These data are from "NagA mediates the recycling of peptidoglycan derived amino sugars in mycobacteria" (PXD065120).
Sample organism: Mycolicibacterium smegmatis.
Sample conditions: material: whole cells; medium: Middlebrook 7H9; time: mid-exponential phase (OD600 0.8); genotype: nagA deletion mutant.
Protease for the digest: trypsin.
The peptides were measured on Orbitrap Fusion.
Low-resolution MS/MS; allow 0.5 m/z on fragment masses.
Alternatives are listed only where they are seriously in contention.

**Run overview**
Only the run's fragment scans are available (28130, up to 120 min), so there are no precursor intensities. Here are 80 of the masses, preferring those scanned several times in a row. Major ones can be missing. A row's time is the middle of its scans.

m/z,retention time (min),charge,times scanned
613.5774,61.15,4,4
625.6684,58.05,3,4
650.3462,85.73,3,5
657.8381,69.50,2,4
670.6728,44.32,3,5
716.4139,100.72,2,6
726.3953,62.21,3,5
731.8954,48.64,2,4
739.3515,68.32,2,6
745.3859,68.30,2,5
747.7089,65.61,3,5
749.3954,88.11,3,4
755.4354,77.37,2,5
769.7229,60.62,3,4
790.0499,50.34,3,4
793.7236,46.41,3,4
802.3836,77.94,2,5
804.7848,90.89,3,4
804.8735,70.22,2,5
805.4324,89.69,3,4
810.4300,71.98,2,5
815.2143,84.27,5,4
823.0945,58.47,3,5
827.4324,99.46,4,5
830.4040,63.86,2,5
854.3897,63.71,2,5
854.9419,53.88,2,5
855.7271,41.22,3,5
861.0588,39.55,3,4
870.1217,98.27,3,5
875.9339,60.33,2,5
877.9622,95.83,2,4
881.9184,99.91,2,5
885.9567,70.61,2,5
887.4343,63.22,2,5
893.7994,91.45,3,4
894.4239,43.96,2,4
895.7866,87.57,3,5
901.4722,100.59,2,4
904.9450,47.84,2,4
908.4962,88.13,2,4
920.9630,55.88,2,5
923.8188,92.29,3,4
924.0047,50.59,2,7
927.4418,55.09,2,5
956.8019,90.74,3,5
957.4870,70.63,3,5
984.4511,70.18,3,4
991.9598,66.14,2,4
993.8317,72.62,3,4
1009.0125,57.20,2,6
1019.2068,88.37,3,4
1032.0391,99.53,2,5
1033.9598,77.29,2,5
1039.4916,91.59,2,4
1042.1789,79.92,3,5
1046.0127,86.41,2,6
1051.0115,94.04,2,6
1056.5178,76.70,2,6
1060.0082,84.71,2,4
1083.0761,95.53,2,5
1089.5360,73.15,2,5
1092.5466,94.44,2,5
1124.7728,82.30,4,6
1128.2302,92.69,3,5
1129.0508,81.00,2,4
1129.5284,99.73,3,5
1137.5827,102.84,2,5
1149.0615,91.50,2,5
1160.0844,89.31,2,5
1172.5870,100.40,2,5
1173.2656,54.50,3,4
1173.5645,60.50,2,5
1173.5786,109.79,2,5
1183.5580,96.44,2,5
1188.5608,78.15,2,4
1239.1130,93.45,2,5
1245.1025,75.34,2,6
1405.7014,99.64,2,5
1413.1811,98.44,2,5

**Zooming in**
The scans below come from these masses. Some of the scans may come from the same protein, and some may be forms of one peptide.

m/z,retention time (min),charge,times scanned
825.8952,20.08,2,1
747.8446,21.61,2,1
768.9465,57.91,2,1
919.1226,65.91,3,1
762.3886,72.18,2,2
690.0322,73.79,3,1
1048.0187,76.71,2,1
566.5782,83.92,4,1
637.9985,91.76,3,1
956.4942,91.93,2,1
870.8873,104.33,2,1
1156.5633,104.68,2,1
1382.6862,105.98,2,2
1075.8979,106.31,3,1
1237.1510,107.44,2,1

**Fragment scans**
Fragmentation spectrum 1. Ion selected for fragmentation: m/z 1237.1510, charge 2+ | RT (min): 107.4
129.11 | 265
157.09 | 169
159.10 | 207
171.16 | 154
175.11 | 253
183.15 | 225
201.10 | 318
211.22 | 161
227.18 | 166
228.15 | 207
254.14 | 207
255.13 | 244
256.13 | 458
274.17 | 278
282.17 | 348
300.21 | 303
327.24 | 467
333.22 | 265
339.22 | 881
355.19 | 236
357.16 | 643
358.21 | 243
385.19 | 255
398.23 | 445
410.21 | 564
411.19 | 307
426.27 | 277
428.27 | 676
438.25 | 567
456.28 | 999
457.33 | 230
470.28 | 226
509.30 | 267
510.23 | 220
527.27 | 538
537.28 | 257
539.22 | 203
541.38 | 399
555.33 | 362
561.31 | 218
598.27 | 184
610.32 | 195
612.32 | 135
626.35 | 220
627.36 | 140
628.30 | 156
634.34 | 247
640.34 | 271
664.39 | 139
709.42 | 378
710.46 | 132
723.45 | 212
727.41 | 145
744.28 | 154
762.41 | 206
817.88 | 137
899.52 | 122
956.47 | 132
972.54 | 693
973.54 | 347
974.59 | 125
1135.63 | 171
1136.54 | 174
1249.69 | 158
Assignments:
y(2): 333.22
y(5): 634.34
y(6): 762.41
y(8): 972.54
y(9): 1135.63
y(10): 1249.69
b(2): 201.10
b(3): 300.21
b(4): 357.16
b(5): 456.28
b(6): 555.33
b(7): 626.35
b(8): 727.41
y(1)-H2O: 129.11
b(2)-H2O: 183.15
b(3)-H2O: 282.17
b(4)-H2O: 339.22
b(5)-H2O: 438.25
b(6)-H2O: 537.28
b(8)-H2O: 709.42
a(5): 428.27
a(7): 598.27
imm. W: 159.10
b(5) M+1: 457.33
b(8)-H2O M+1: 710.46
y(8) M+1: 973.54
Best hit: EAVGVVATITPWNYPLQMAVWK
Match confidence: near certain
Not ruled out: none

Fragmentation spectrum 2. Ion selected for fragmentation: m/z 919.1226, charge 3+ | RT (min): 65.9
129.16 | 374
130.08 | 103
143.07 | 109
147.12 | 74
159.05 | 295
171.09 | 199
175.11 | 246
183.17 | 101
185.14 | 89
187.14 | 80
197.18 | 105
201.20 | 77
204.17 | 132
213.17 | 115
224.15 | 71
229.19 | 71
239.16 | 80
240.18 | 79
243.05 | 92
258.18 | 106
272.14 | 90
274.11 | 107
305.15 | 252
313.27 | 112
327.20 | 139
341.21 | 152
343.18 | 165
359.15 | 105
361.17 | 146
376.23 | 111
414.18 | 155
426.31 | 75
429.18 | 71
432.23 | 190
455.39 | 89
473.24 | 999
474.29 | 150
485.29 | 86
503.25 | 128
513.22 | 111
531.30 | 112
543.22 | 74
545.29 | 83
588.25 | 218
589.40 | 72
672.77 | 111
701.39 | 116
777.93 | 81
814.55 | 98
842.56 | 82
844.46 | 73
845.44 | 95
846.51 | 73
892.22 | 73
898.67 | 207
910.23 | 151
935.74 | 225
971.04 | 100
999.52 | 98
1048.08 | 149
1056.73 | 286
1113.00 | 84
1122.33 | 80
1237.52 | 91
Assignments:
y(1): 147.12
y(2): 204.17
y(3): 305.15
y(4): 376.23
y(5): 473.24
y(6): 588.25
y(7): 701.39
y(8): 814.55
y(15)(2+): 777.93
y(16)(2+): 842.56
y(17)(2+): 892.22
y(18)(2+): 935.74
y(19)(2+): 971.04
y(20)(2+): 999.52
y(21)(2+): 1056.73
y(22)(2+): 1113.00
b(2): 171.09
b(3): 258.18
b(5): 531.30
y(1)-H2O: 129.16
y(2)-NH3: 187.14
y(4)-NH3: 359.15
b(4)-H2O: 327.20
b(5)-H2O: 513.22
a(2): 143.07
a(5): 503.25
imm. W: 159.05
y(5) M+1: 474.29
y(6) M+1: 589.40
Best hit: VASSWINGASVETSGETHQIIDPATGK
Match confidence: near certain
Not ruled out: none

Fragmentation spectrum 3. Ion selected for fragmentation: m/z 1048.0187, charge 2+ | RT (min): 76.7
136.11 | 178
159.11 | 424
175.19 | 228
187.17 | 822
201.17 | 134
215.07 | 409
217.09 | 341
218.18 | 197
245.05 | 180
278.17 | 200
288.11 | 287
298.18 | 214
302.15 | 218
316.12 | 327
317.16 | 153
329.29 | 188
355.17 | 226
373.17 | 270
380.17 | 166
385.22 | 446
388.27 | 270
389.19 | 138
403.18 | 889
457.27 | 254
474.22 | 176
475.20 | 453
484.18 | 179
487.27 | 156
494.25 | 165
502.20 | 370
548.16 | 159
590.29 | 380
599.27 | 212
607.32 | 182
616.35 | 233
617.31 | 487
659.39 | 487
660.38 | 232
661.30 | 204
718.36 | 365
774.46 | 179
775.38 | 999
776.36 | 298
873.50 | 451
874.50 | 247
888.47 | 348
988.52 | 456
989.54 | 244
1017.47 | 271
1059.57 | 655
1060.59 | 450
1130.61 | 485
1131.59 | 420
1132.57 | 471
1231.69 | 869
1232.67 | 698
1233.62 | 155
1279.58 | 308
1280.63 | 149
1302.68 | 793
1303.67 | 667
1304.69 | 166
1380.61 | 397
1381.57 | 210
Assignments:
y(1): 175.19
y(3): 317.16
y(4): 388.27
y(5): 487.27
y(7): 659.39
y(8): 774.46
y(9): 873.50
y(10): 988.52
y(11): 1059.57
y(12): 1130.61
y(13): 1231.69
y(13)(2+): 616.35
y(14): 1302.68
b(2): 187.17
b(4): 403.18
y(13)-H2O(2+): 607.32
b(4)-H2O: 385.22
b(5)-H2O: 548.16
b(7)-H2O: 775.38
a(2): 159.11
imm. Y: 136.11
y(7) M+1: 660.38
y(9) M+1: 874.50
y(10) M+1: 989.54
y(11) M+1: 1060.59
y(12) M+1: 1131.59
y(13) M+1: 1232.67
y(14) M+1: 1303.67
Best hit: SVSEYNLATAADVDTAVAAAR
Match confidence: near certain
Not ruled out: none

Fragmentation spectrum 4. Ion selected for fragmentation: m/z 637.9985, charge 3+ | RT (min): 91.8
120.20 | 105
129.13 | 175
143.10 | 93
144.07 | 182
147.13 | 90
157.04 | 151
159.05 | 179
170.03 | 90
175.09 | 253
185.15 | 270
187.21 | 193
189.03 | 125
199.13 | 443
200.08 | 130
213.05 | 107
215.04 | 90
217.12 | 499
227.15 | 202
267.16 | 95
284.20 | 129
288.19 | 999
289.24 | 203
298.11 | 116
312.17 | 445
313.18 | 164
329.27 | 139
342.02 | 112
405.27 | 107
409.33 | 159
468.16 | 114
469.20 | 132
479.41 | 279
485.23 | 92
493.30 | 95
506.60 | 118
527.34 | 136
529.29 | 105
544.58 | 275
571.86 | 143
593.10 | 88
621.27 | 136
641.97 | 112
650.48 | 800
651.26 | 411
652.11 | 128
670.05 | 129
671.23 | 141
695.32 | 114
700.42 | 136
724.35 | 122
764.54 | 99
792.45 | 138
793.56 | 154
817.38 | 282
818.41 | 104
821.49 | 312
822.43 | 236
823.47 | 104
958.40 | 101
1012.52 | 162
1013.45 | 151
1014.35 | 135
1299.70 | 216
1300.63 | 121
Assignments:
y(1): 175.09
y(2): 288.19
y(6): 764.54
y(7): 821.49
y(8): 958.40
y(9)(2+): 544.58
y(11): 1299.70
y(11)(2+): 650.48
b(2): 217.12
b(2)-H2O: 199.13
b(3)-H2O: 312.17
a(2): 189.03
imm. F: 120.20
y(11) M+1: 1300.63
Best hit: DTLIAVPDEHGLTFDIR
Match confidence: near certain
Not ruled out: none

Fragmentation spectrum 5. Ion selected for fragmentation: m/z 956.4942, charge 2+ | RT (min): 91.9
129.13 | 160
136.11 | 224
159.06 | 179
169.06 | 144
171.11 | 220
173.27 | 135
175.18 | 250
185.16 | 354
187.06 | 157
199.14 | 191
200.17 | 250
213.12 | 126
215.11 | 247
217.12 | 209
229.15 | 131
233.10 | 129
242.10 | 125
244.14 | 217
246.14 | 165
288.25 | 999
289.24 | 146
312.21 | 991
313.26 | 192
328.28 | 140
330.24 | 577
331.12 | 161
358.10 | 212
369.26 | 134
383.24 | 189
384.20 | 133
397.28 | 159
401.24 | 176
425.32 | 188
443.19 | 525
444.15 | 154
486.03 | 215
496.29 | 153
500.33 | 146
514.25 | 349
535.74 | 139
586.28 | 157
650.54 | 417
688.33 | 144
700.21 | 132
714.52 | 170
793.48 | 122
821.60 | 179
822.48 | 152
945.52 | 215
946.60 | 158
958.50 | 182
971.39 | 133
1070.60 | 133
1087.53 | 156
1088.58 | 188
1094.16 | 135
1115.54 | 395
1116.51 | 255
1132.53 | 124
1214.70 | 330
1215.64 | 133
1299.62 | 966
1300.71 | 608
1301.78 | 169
Same neutral mass as scan 4, at another charge and at about the same time. Shared peaks include scan 4's b(2), y(1), y(2), y(7), y(8), y(11) and y(11)(2+).
Assignments:
y(1): 175.18
y(2): 288.25
y(7): 821.60
y(8): 958.50
y(9): 1087.53
y(11): 1299.62
y(11)(2+): 650.54
b(2): 217.12
b(3): 330.24
b(4): 443.19
b(5): 514.25
y(9)-NH3: 1070.60
b(2)-H2O: 199.14
b(3)-H2O: 312.21
b(4)-H2O: 425.32
b(5)-H2O: 496.29
b(4) M+1: 444.15
y(11) M+1: 1300.71
Best hit: DTLIAVPDEHGLTFDIR
Match confidence: near certain
Not ruled out: none

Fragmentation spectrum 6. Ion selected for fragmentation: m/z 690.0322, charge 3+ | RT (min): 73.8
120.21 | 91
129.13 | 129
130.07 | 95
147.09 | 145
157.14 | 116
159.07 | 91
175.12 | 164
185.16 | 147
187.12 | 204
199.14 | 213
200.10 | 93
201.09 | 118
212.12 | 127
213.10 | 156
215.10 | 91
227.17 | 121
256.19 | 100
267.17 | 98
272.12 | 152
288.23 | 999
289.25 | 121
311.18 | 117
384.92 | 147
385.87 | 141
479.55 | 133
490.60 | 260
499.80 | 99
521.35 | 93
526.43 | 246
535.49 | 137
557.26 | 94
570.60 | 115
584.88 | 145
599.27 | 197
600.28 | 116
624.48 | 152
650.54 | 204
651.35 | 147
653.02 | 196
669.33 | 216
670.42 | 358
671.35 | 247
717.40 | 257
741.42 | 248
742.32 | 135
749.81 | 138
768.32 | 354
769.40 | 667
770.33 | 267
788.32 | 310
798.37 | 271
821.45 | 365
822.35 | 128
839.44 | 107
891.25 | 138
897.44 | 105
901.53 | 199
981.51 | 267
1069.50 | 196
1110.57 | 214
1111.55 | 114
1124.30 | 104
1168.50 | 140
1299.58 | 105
Against scan 5, this peptide measures about 156.10 Da heavier. The peaks in common include that scan's y(1), y(2), y(7), y(11) and y(11)(2+). Moved by the same mass: that scan's b(4) to 599.27 (b(5) here), b(5) to 670.42 (b(6) here).
Assignments:
y(1): 175.12
y(2): 288.23
y(5): 651.35
y(7): 821.45
y(11): 1299.58
y(11)(2+): 650.54
b(2): 272.12
b(3)(2+): 187.12
b(5): 599.27
b(6): 670.42
b(7): 769.40
b(9): 981.51
b(10): 1110.57
b(11)(2+): 624.48
b(12)(2+): 653.02
b(16)(2+): 891.25
y(1)-H2O: 157.14
y(9)-H2O: 1069.50
a(1): 129.13
a(7): 741.42
imm. F: 120.21
b(7) M+1: 770.33
y(7) M+1: 822.35
b(10) M+1: 1111.55
Best hit: RDTLIAVPDEHGLTFDIR
Match confidence: near certain
Not ruled out: none

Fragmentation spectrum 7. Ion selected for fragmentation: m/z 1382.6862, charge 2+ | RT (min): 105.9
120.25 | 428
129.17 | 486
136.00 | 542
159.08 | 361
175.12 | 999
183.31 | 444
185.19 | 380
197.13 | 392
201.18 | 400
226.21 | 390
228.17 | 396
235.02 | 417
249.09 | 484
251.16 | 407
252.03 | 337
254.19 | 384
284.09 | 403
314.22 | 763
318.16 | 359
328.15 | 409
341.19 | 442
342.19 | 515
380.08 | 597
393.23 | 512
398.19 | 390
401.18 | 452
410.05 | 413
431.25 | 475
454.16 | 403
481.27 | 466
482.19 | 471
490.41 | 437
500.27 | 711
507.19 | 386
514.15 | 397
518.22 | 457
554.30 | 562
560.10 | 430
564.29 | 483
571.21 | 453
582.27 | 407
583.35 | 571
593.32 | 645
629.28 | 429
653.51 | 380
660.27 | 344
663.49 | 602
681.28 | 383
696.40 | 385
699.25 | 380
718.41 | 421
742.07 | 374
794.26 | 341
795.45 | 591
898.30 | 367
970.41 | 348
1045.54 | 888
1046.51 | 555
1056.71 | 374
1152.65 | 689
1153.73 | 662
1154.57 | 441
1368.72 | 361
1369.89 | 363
Assignments:
y(1): 175.12
y(3): 393.23
y(5): 593.32
y(7): 795.45
y(10): 1152.65
b(2): 251.16
b(3): 398.19
b(6): 699.25
y(2)-H2O: 228.17
b(5)-H2O: 582.27
b(6)-H2O: 681.28
Best hit: YSFTTVEPGVSQTGSAPFIAMTVFAR
Match confidence: very likely
Not ruled out: none

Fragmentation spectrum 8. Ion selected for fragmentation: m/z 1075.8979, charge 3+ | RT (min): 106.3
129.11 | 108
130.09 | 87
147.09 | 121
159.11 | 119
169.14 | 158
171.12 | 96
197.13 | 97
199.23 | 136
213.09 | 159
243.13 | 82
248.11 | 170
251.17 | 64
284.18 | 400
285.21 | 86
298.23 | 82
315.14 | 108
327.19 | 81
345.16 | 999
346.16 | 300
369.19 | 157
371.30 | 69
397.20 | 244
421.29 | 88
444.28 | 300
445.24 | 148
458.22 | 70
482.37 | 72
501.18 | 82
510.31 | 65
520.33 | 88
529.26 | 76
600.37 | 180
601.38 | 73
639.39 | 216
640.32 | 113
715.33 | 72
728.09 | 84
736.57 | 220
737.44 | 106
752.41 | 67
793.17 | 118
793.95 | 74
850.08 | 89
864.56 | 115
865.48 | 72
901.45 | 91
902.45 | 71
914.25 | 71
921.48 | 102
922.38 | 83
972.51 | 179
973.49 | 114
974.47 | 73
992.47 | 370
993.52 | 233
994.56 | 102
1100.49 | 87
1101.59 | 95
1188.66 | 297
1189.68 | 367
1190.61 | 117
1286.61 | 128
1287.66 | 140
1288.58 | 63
Assignments:
y(1): 147.09
y(2): 248.11
y(3): 345.16
y(4): 444.28
y(6): 600.37
y(7): 715.33
y(9): 901.45
y(10): 972.51
y(11): 1100.49
y(12): 1286.61
b(2): 251.17
b(4): 421.29
b(5): 520.33
b(7)(2+): 369.19
b(8)(2+): 397.20
b(9): 864.56
b(10): 921.48
b(11): 992.47
b(13): 1188.66
b(16)(2+): 736.57
b(17)(2+): 793.17
b(19)(2+): 914.25
y(1)-H2O: 129.11
y(3)-H2O: 327.19
imm. W: 159.11
y(6) M+1: 601.38
b(9) M+1: 865.48
y(10) M+1: 973.49
b(11) M+1: 993.52
Best hit: LHGLVTDGAGAPVPDALLEIWQADADGVVPTK
Match confidence: near certain
Not ruled out: none

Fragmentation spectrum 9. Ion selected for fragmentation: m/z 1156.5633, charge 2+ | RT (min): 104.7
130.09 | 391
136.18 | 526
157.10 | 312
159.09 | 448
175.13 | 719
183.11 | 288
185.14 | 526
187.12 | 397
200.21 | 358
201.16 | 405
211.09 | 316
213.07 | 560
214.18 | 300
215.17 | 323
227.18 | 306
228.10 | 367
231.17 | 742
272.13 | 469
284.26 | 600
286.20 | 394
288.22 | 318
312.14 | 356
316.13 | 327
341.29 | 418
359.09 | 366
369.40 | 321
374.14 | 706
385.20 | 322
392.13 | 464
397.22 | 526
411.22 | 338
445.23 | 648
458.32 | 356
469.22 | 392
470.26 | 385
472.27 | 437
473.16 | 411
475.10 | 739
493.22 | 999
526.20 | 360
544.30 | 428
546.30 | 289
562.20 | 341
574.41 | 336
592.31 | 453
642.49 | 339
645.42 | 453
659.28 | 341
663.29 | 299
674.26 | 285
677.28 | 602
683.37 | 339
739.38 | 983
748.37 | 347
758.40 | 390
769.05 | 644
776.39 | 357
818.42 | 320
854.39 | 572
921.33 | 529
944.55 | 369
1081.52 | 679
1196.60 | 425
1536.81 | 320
Assignments:
y(1): 175.13
y(4): 374.14
y(5): 445.23
y(6): 592.31
y(7): 739.38
y(8): 854.39
y(10): 1081.52
y(11): 1196.60
y(15): 1536.81
y(15)(2+): 769.05
y(16)(2+): 818.42
b(2): 185.14
b(3): 286.20
b(5): 562.20
b(6): 677.28
b(7): 776.39
y(2)-H2O: 228.10
b(4)-H2O: 397.22
b(5)-H2O: 544.30
b(6)-H2O: 659.28
b(7)-H2O: 758.40
a(2) or y(1)-H2O: 157.10
Best hit: LATEFDVPGSVDNIDFFAGAAR
Match confidence: near certain
Not ruled out: none

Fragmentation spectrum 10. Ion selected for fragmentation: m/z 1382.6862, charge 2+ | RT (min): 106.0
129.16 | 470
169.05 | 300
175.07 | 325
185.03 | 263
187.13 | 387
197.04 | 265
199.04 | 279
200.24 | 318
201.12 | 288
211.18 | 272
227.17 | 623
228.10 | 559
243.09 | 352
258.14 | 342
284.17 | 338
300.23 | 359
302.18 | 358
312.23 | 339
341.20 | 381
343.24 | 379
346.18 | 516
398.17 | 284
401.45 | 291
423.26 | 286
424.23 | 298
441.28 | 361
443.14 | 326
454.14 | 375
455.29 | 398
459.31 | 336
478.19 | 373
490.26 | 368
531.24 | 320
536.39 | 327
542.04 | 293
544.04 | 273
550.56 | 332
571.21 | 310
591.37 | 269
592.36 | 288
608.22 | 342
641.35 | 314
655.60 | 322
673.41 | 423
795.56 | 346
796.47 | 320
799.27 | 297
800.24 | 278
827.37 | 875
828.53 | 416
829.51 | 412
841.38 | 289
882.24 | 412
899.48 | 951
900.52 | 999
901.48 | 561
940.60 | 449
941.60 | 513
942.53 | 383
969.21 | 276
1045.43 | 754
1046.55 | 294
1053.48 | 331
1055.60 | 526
Same precursor as scan 7 and at about the same time. Shared peaks include scan 7's b(3), y(1) and y(7).
Assignments:
y(1): 175.07
y(7): 795.56
y(9): 1055.60
y(15)(2+): 799.27
y(19)(2+): 969.21
b(3): 398.17
Best hit: YSFTTVEPGVSQTGSAPFIAMTVFAR
Match confidence: toss-up
Not ruled out: none

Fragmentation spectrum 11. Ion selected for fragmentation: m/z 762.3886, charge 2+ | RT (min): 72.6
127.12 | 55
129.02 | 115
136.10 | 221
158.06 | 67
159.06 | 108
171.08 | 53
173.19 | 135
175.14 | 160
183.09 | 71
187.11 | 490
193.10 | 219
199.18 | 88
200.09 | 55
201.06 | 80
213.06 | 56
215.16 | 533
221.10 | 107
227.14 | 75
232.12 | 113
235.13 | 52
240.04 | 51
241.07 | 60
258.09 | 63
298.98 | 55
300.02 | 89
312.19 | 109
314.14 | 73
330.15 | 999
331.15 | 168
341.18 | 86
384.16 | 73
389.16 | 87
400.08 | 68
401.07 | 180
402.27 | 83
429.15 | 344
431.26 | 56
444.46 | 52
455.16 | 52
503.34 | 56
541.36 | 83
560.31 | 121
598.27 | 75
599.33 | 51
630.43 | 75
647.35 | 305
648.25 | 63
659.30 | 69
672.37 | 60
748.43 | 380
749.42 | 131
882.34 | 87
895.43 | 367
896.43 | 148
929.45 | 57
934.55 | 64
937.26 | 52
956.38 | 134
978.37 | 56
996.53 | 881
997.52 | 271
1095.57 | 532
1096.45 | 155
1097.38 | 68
Assignments:
y(1): 175.14
y(2): 232.12
y(4): 402.27
y(5): 503.34
y(7): 647.35
y(8): 748.43
y(9): 895.43
y(10): 996.53
y(11): 1095.57
b(2): 215.16
b(3): 330.15
b(4): 429.15
b(9): 934.55
y(1)-NH3: 158.06
y(3)-NH3: 314.14
y(4)-H2O: 384.16
b(3)-H2O: 312.19
a(2): 187.11
y(7) M+1: 648.25
y(8) M+1: 749.42
y(9) M+1: 896.43
y(10) M+1: 997.52
y(11) M+1: 1096.45
Best hit: DVDVVTFTGSTAVGR
Match confidence: near certain
Not ruled out: none

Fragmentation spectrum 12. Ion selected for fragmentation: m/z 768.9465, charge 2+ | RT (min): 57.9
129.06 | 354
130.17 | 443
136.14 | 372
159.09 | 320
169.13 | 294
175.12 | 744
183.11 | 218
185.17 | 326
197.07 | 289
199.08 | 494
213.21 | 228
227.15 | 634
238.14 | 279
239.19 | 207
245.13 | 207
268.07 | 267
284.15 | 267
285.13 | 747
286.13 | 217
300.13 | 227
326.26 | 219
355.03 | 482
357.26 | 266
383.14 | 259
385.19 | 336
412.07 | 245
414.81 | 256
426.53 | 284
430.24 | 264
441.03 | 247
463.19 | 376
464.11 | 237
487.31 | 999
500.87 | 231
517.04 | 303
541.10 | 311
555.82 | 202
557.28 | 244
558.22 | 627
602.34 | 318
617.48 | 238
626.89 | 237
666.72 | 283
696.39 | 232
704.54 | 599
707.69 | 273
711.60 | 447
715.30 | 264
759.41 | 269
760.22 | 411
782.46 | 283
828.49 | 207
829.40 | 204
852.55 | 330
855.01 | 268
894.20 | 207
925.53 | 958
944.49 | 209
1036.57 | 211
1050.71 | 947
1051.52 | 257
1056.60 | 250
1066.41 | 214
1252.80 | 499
Assignments:
y(1): 175.12
y(5): 487.31
y(6): 602.34
y(10): 1056.60
y(12): 1252.80
y(12)(2+): 626.89
b(2): 129.06
b(3): 285.13
b(10): 1050.71
y(4)-NH3: 357.26
b(3)-NH3: 268.07
precursor-H2O(2+): 760.22
b(10) M+1: 1051.52
Best hit: AGRPVLIEVDLAGAR
Match confidence: near certain
Not ruled out: none

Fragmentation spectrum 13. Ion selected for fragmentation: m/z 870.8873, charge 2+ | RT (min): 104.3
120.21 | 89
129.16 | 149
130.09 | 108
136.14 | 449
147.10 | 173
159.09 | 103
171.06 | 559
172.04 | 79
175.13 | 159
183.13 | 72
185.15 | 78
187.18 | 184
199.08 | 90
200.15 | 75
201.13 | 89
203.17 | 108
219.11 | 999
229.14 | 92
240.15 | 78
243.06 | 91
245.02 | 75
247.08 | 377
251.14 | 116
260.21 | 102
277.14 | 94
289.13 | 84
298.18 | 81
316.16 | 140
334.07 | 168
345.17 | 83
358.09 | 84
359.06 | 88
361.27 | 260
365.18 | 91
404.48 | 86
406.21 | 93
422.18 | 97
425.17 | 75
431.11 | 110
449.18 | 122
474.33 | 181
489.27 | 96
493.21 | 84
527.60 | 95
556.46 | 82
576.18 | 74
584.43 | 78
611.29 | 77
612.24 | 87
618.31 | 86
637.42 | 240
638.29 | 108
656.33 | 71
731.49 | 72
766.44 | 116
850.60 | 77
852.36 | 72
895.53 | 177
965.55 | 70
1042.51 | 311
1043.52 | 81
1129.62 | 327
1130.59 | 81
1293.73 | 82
Assignments:
y(1): 147.10
y(2): 260.21
y(3): 361.27
y(4): 474.33
y(5): 637.42
y(6): 766.44
y(7): 895.53
y(8): 1042.51
y(9): 1129.62
b(2): 247.08
b(3): 334.07
b(4): 449.18
b(5): 612.24
y(1)-H2O: 129.16
y(9)-H2O(2+): 556.46
b(2)-H2O: 229.14
b(3)-H2O: 316.16
b(4)-H2O: 431.11
a(2): 219.11
imm. F: 120.21
imm. Y: 136.14
y(5) M+1: 638.29
y(8) M+1: 1043.52
y(9) M+1: 1130.59
Best hit: DMSDYSFEEYLTIK
Match confidence: near certain
Not ruled out: none

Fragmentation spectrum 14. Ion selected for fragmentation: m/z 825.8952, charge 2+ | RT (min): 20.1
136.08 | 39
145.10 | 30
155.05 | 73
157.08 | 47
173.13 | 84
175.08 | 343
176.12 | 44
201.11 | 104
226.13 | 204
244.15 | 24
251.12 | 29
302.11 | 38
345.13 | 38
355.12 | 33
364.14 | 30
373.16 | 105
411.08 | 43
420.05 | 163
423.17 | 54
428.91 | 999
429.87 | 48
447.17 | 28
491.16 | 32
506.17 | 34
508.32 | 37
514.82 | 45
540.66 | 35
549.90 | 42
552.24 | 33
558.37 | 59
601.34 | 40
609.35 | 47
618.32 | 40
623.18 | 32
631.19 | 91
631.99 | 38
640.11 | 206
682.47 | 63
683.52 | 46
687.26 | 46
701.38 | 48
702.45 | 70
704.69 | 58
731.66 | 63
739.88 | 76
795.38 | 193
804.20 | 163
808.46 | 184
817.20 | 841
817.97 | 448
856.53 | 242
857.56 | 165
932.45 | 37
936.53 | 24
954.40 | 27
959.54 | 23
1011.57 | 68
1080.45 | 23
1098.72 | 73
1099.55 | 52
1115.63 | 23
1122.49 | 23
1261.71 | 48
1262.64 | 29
Assignments:
y(1): 175.08
y(5): 618.32
y(7): 856.53
y(7)(2+): 428.91
y(9)(2+): 514.82
y(10): 1115.63
y(10)(2+): 558.37
y(11)(2+): 640.11
y(13)(2+): 739.88
b(2): 173.13
b(3): 244.15
b(4): 373.16
b(6): 623.18
b(8): 795.38
b(9): 932.45
y(1)-H2O: 157.08
y(5)-NH3: 601.34
y(6)-H2O: 701.38
y(6)-NH3: 702.45
y(7)-H2O(2+): 420.05
y(9)-NH3: 1011.57
y(11)-NH3: 1261.71
b(2)-H2O: 155.05
b(3)-H2O: 226.13
b(4)-H2O: 355.12
a(2): 145.10
a(4): 345.13
a(5): 508.32
precursor-H2O(2+): 817.20
imm. Y: 136.08
y(7) M+1: 857.56
y(11)-NH3 M+1: 1262.64
Best hit: ATAEYSGDHTSSIRR
Match confidence: near certain
Not ruled out: none

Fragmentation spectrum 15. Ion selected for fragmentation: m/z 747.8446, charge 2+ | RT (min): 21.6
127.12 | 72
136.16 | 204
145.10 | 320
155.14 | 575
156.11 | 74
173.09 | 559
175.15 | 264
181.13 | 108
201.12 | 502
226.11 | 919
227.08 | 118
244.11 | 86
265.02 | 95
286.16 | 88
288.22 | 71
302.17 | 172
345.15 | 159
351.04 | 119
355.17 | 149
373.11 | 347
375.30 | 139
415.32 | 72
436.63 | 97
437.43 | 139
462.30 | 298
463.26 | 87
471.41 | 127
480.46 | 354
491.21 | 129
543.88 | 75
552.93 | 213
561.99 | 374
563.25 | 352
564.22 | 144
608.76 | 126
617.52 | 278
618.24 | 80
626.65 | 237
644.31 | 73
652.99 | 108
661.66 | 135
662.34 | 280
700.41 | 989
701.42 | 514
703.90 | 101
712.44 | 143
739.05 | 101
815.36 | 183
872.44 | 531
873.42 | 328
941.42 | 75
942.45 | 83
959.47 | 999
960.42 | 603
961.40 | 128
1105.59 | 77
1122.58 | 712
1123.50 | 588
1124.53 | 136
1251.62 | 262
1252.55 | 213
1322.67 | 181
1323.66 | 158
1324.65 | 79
Compared with scan 14, the neutral mass is about 156.10 Da lighter. The peaks in common include that scan's b(2), b(3), b(4) and y(1). Shifted by that mass, divided by the ion's charge: that scan's y(5) to 462.30 (y(4) here), y(7) to 700.41 (y(6) here), y(10) to 959.47 (y(9) here), y(10)(2+) to 480.46 (y(9)(2+) here), y(11)(2+) to 561.99 (y(10)(2+) here).
Assignments:
y(1): 175.15
y(2): 288.22
y(3): 375.30
y(4): 462.30
y(5): 563.25
y(6): 700.41
y(7): 815.36
y(8): 872.44
y(9): 959.47
y(9)(2+): 480.46
y(10): 1122.58
y(10)(2+): 561.99
y(11): 1251.62
y(12): 1322.67
y(13)(2+): 712.44
b(2): 173.09
b(3): 244.11
b(4): 373.11
y(9)-H2O: 941.42
y(9)-NH3: 942.45
y(9)-H2O(2+): 471.41
y(10)-NH3: 1105.59
y(10)-H2O(2+): 552.93
y(12)-H2O(2+): 652.99
b(2)-H2O: 155.14
b(3)-H2O: 226.11
b(4)-H2O: 355.17
b(7)-H2O: 662.34
a(2): 145.10
a(4): 345.15
precursor-H2O(2+): 739.05
imm. Y: 136.16
y(4) M+1: 463.26
y(5) M+1: 564.22
y(6) M+1: 701.42
y(8) M+1: 873.42
y(9) M+1: 960.42
y(10) M+1: 1123.50
y(11) M+1: 1252.55
y(12) M+1: 1323.66
Best hit: ATAEYSGDHTSSIR
Match confidence: near certain
Not ruled out: none

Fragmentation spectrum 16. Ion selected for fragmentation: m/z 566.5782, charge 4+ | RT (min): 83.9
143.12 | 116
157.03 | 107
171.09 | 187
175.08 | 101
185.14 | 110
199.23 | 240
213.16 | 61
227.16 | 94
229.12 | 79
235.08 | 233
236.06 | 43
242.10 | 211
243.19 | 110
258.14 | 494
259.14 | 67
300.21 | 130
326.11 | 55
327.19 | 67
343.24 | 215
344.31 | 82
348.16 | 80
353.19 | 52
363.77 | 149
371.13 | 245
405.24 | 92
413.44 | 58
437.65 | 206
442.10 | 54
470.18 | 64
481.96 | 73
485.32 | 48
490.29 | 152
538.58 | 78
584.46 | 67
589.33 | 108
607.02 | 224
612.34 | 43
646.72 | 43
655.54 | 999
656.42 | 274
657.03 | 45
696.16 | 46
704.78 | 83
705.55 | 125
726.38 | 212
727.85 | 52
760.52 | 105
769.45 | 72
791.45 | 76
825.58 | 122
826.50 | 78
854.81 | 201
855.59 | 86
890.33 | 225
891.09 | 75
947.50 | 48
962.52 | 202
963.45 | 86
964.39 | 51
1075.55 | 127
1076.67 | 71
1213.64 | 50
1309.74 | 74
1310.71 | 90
Assignments:
y(1): 175.08
y(3): 343.24
y(4): 490.29
y(5): 589.33
y(6): 726.38
y(7): 825.58
y(7)(2+): 413.44
y(8): 962.52
y(8)(2+): 481.96
y(9): 1075.55
y(10)(2+): 607.02
y(10)(3+): 405.24
y(11): 1309.74
y(11)(2+): 655.54
y(12)(2+): 704.78
y(15)(2+): 854.81
y(16)(2+): 890.33
b(3): 258.14
b(4): 371.13
b(7): 612.34
y(1)-H2O: 157.03
y(2)-NH3: 229.12
y(3)-NH3: 326.11
b(4)-H2O: 353.19
a(7): 584.46
y(8) M+1: 963.45
y(9) M+1: 1076.67
Best hit: SGLIIAGLEVPHLHVHVFPAR with an M+1 precursor
Match confidence: very likely
Not ruled out: none

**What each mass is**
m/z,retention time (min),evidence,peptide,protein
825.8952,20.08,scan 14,ATAEYSGDHTSSIRR,Betaine-aldehyde dehydrogenase (I7FYK1)
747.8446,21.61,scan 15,ATAEYSGDHTSSIR,Betaine-aldehyde dehydrogenase (I7FYK1)
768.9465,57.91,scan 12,AGRPVLIEVDLAGAR,gmk
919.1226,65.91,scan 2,VASSWINGASVETSGETHQIIDPATGK,Betaine-aldehyde dehydrogenase (I7FYK1)
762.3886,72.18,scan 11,DVDVVTFTGSTAVGR,Betaine-aldehyde dehydrogenase (I7FYK1)
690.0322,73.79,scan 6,RDTLIAVPDEHGLTFDIR,pcaG
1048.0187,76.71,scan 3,SVSEYNLATAADVDTAVAAAR,Betaine-aldehyde dehydrogenase (I7FYK1)
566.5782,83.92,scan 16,SGLIIAGLEVPHLHVHVFPAR with an M+1 precursor,HIT family protein (A0R4K9)
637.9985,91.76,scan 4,DTLIAVPDEHGLTFDIR,pcaG
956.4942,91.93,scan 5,DTLIAVPDEHGLTFDIR,pcaG
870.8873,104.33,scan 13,DMSDYSFEEYLTIK,Betaine-aldehyde dehydrogenase (I7FYK1)
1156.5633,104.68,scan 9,LATEFDVPGSVDNIDFFAGAAR,Betaine-aldehyde dehydrogenase (I7FYK1)
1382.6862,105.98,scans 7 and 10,YSFTTVEPGVSQTGSAPFIAMTVFAR,pcaG
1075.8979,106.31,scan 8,LHGLVTDGAGAPVPDALLEIWQADADGVVPTK,pcaG
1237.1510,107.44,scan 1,EAVGVVATITPWNYPLQMAVWK,Betaine-aldehyde dehydrogenase (I7FYK1)

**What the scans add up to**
- Scans 1, 2, 3, 9, 11, 13, 14 and 15: 8 peptides of Betaine-aldehyde dehydrogenase (MSMEI_1625, I7FYK1). These scans cover residues 7-54, 100-121, 127-163, 222-236 and 460-473 of its 495 residues.
- Scans 4, 5, 6, 7 and 8: 4 peptides of Protocatechuate 3,4-dioxygenase, alpha subunit (pcaG, A0QVK1). These scans cover residues 39-70, 95-120 and 151-168 of its 185 residues. Scan 10 may belong here too.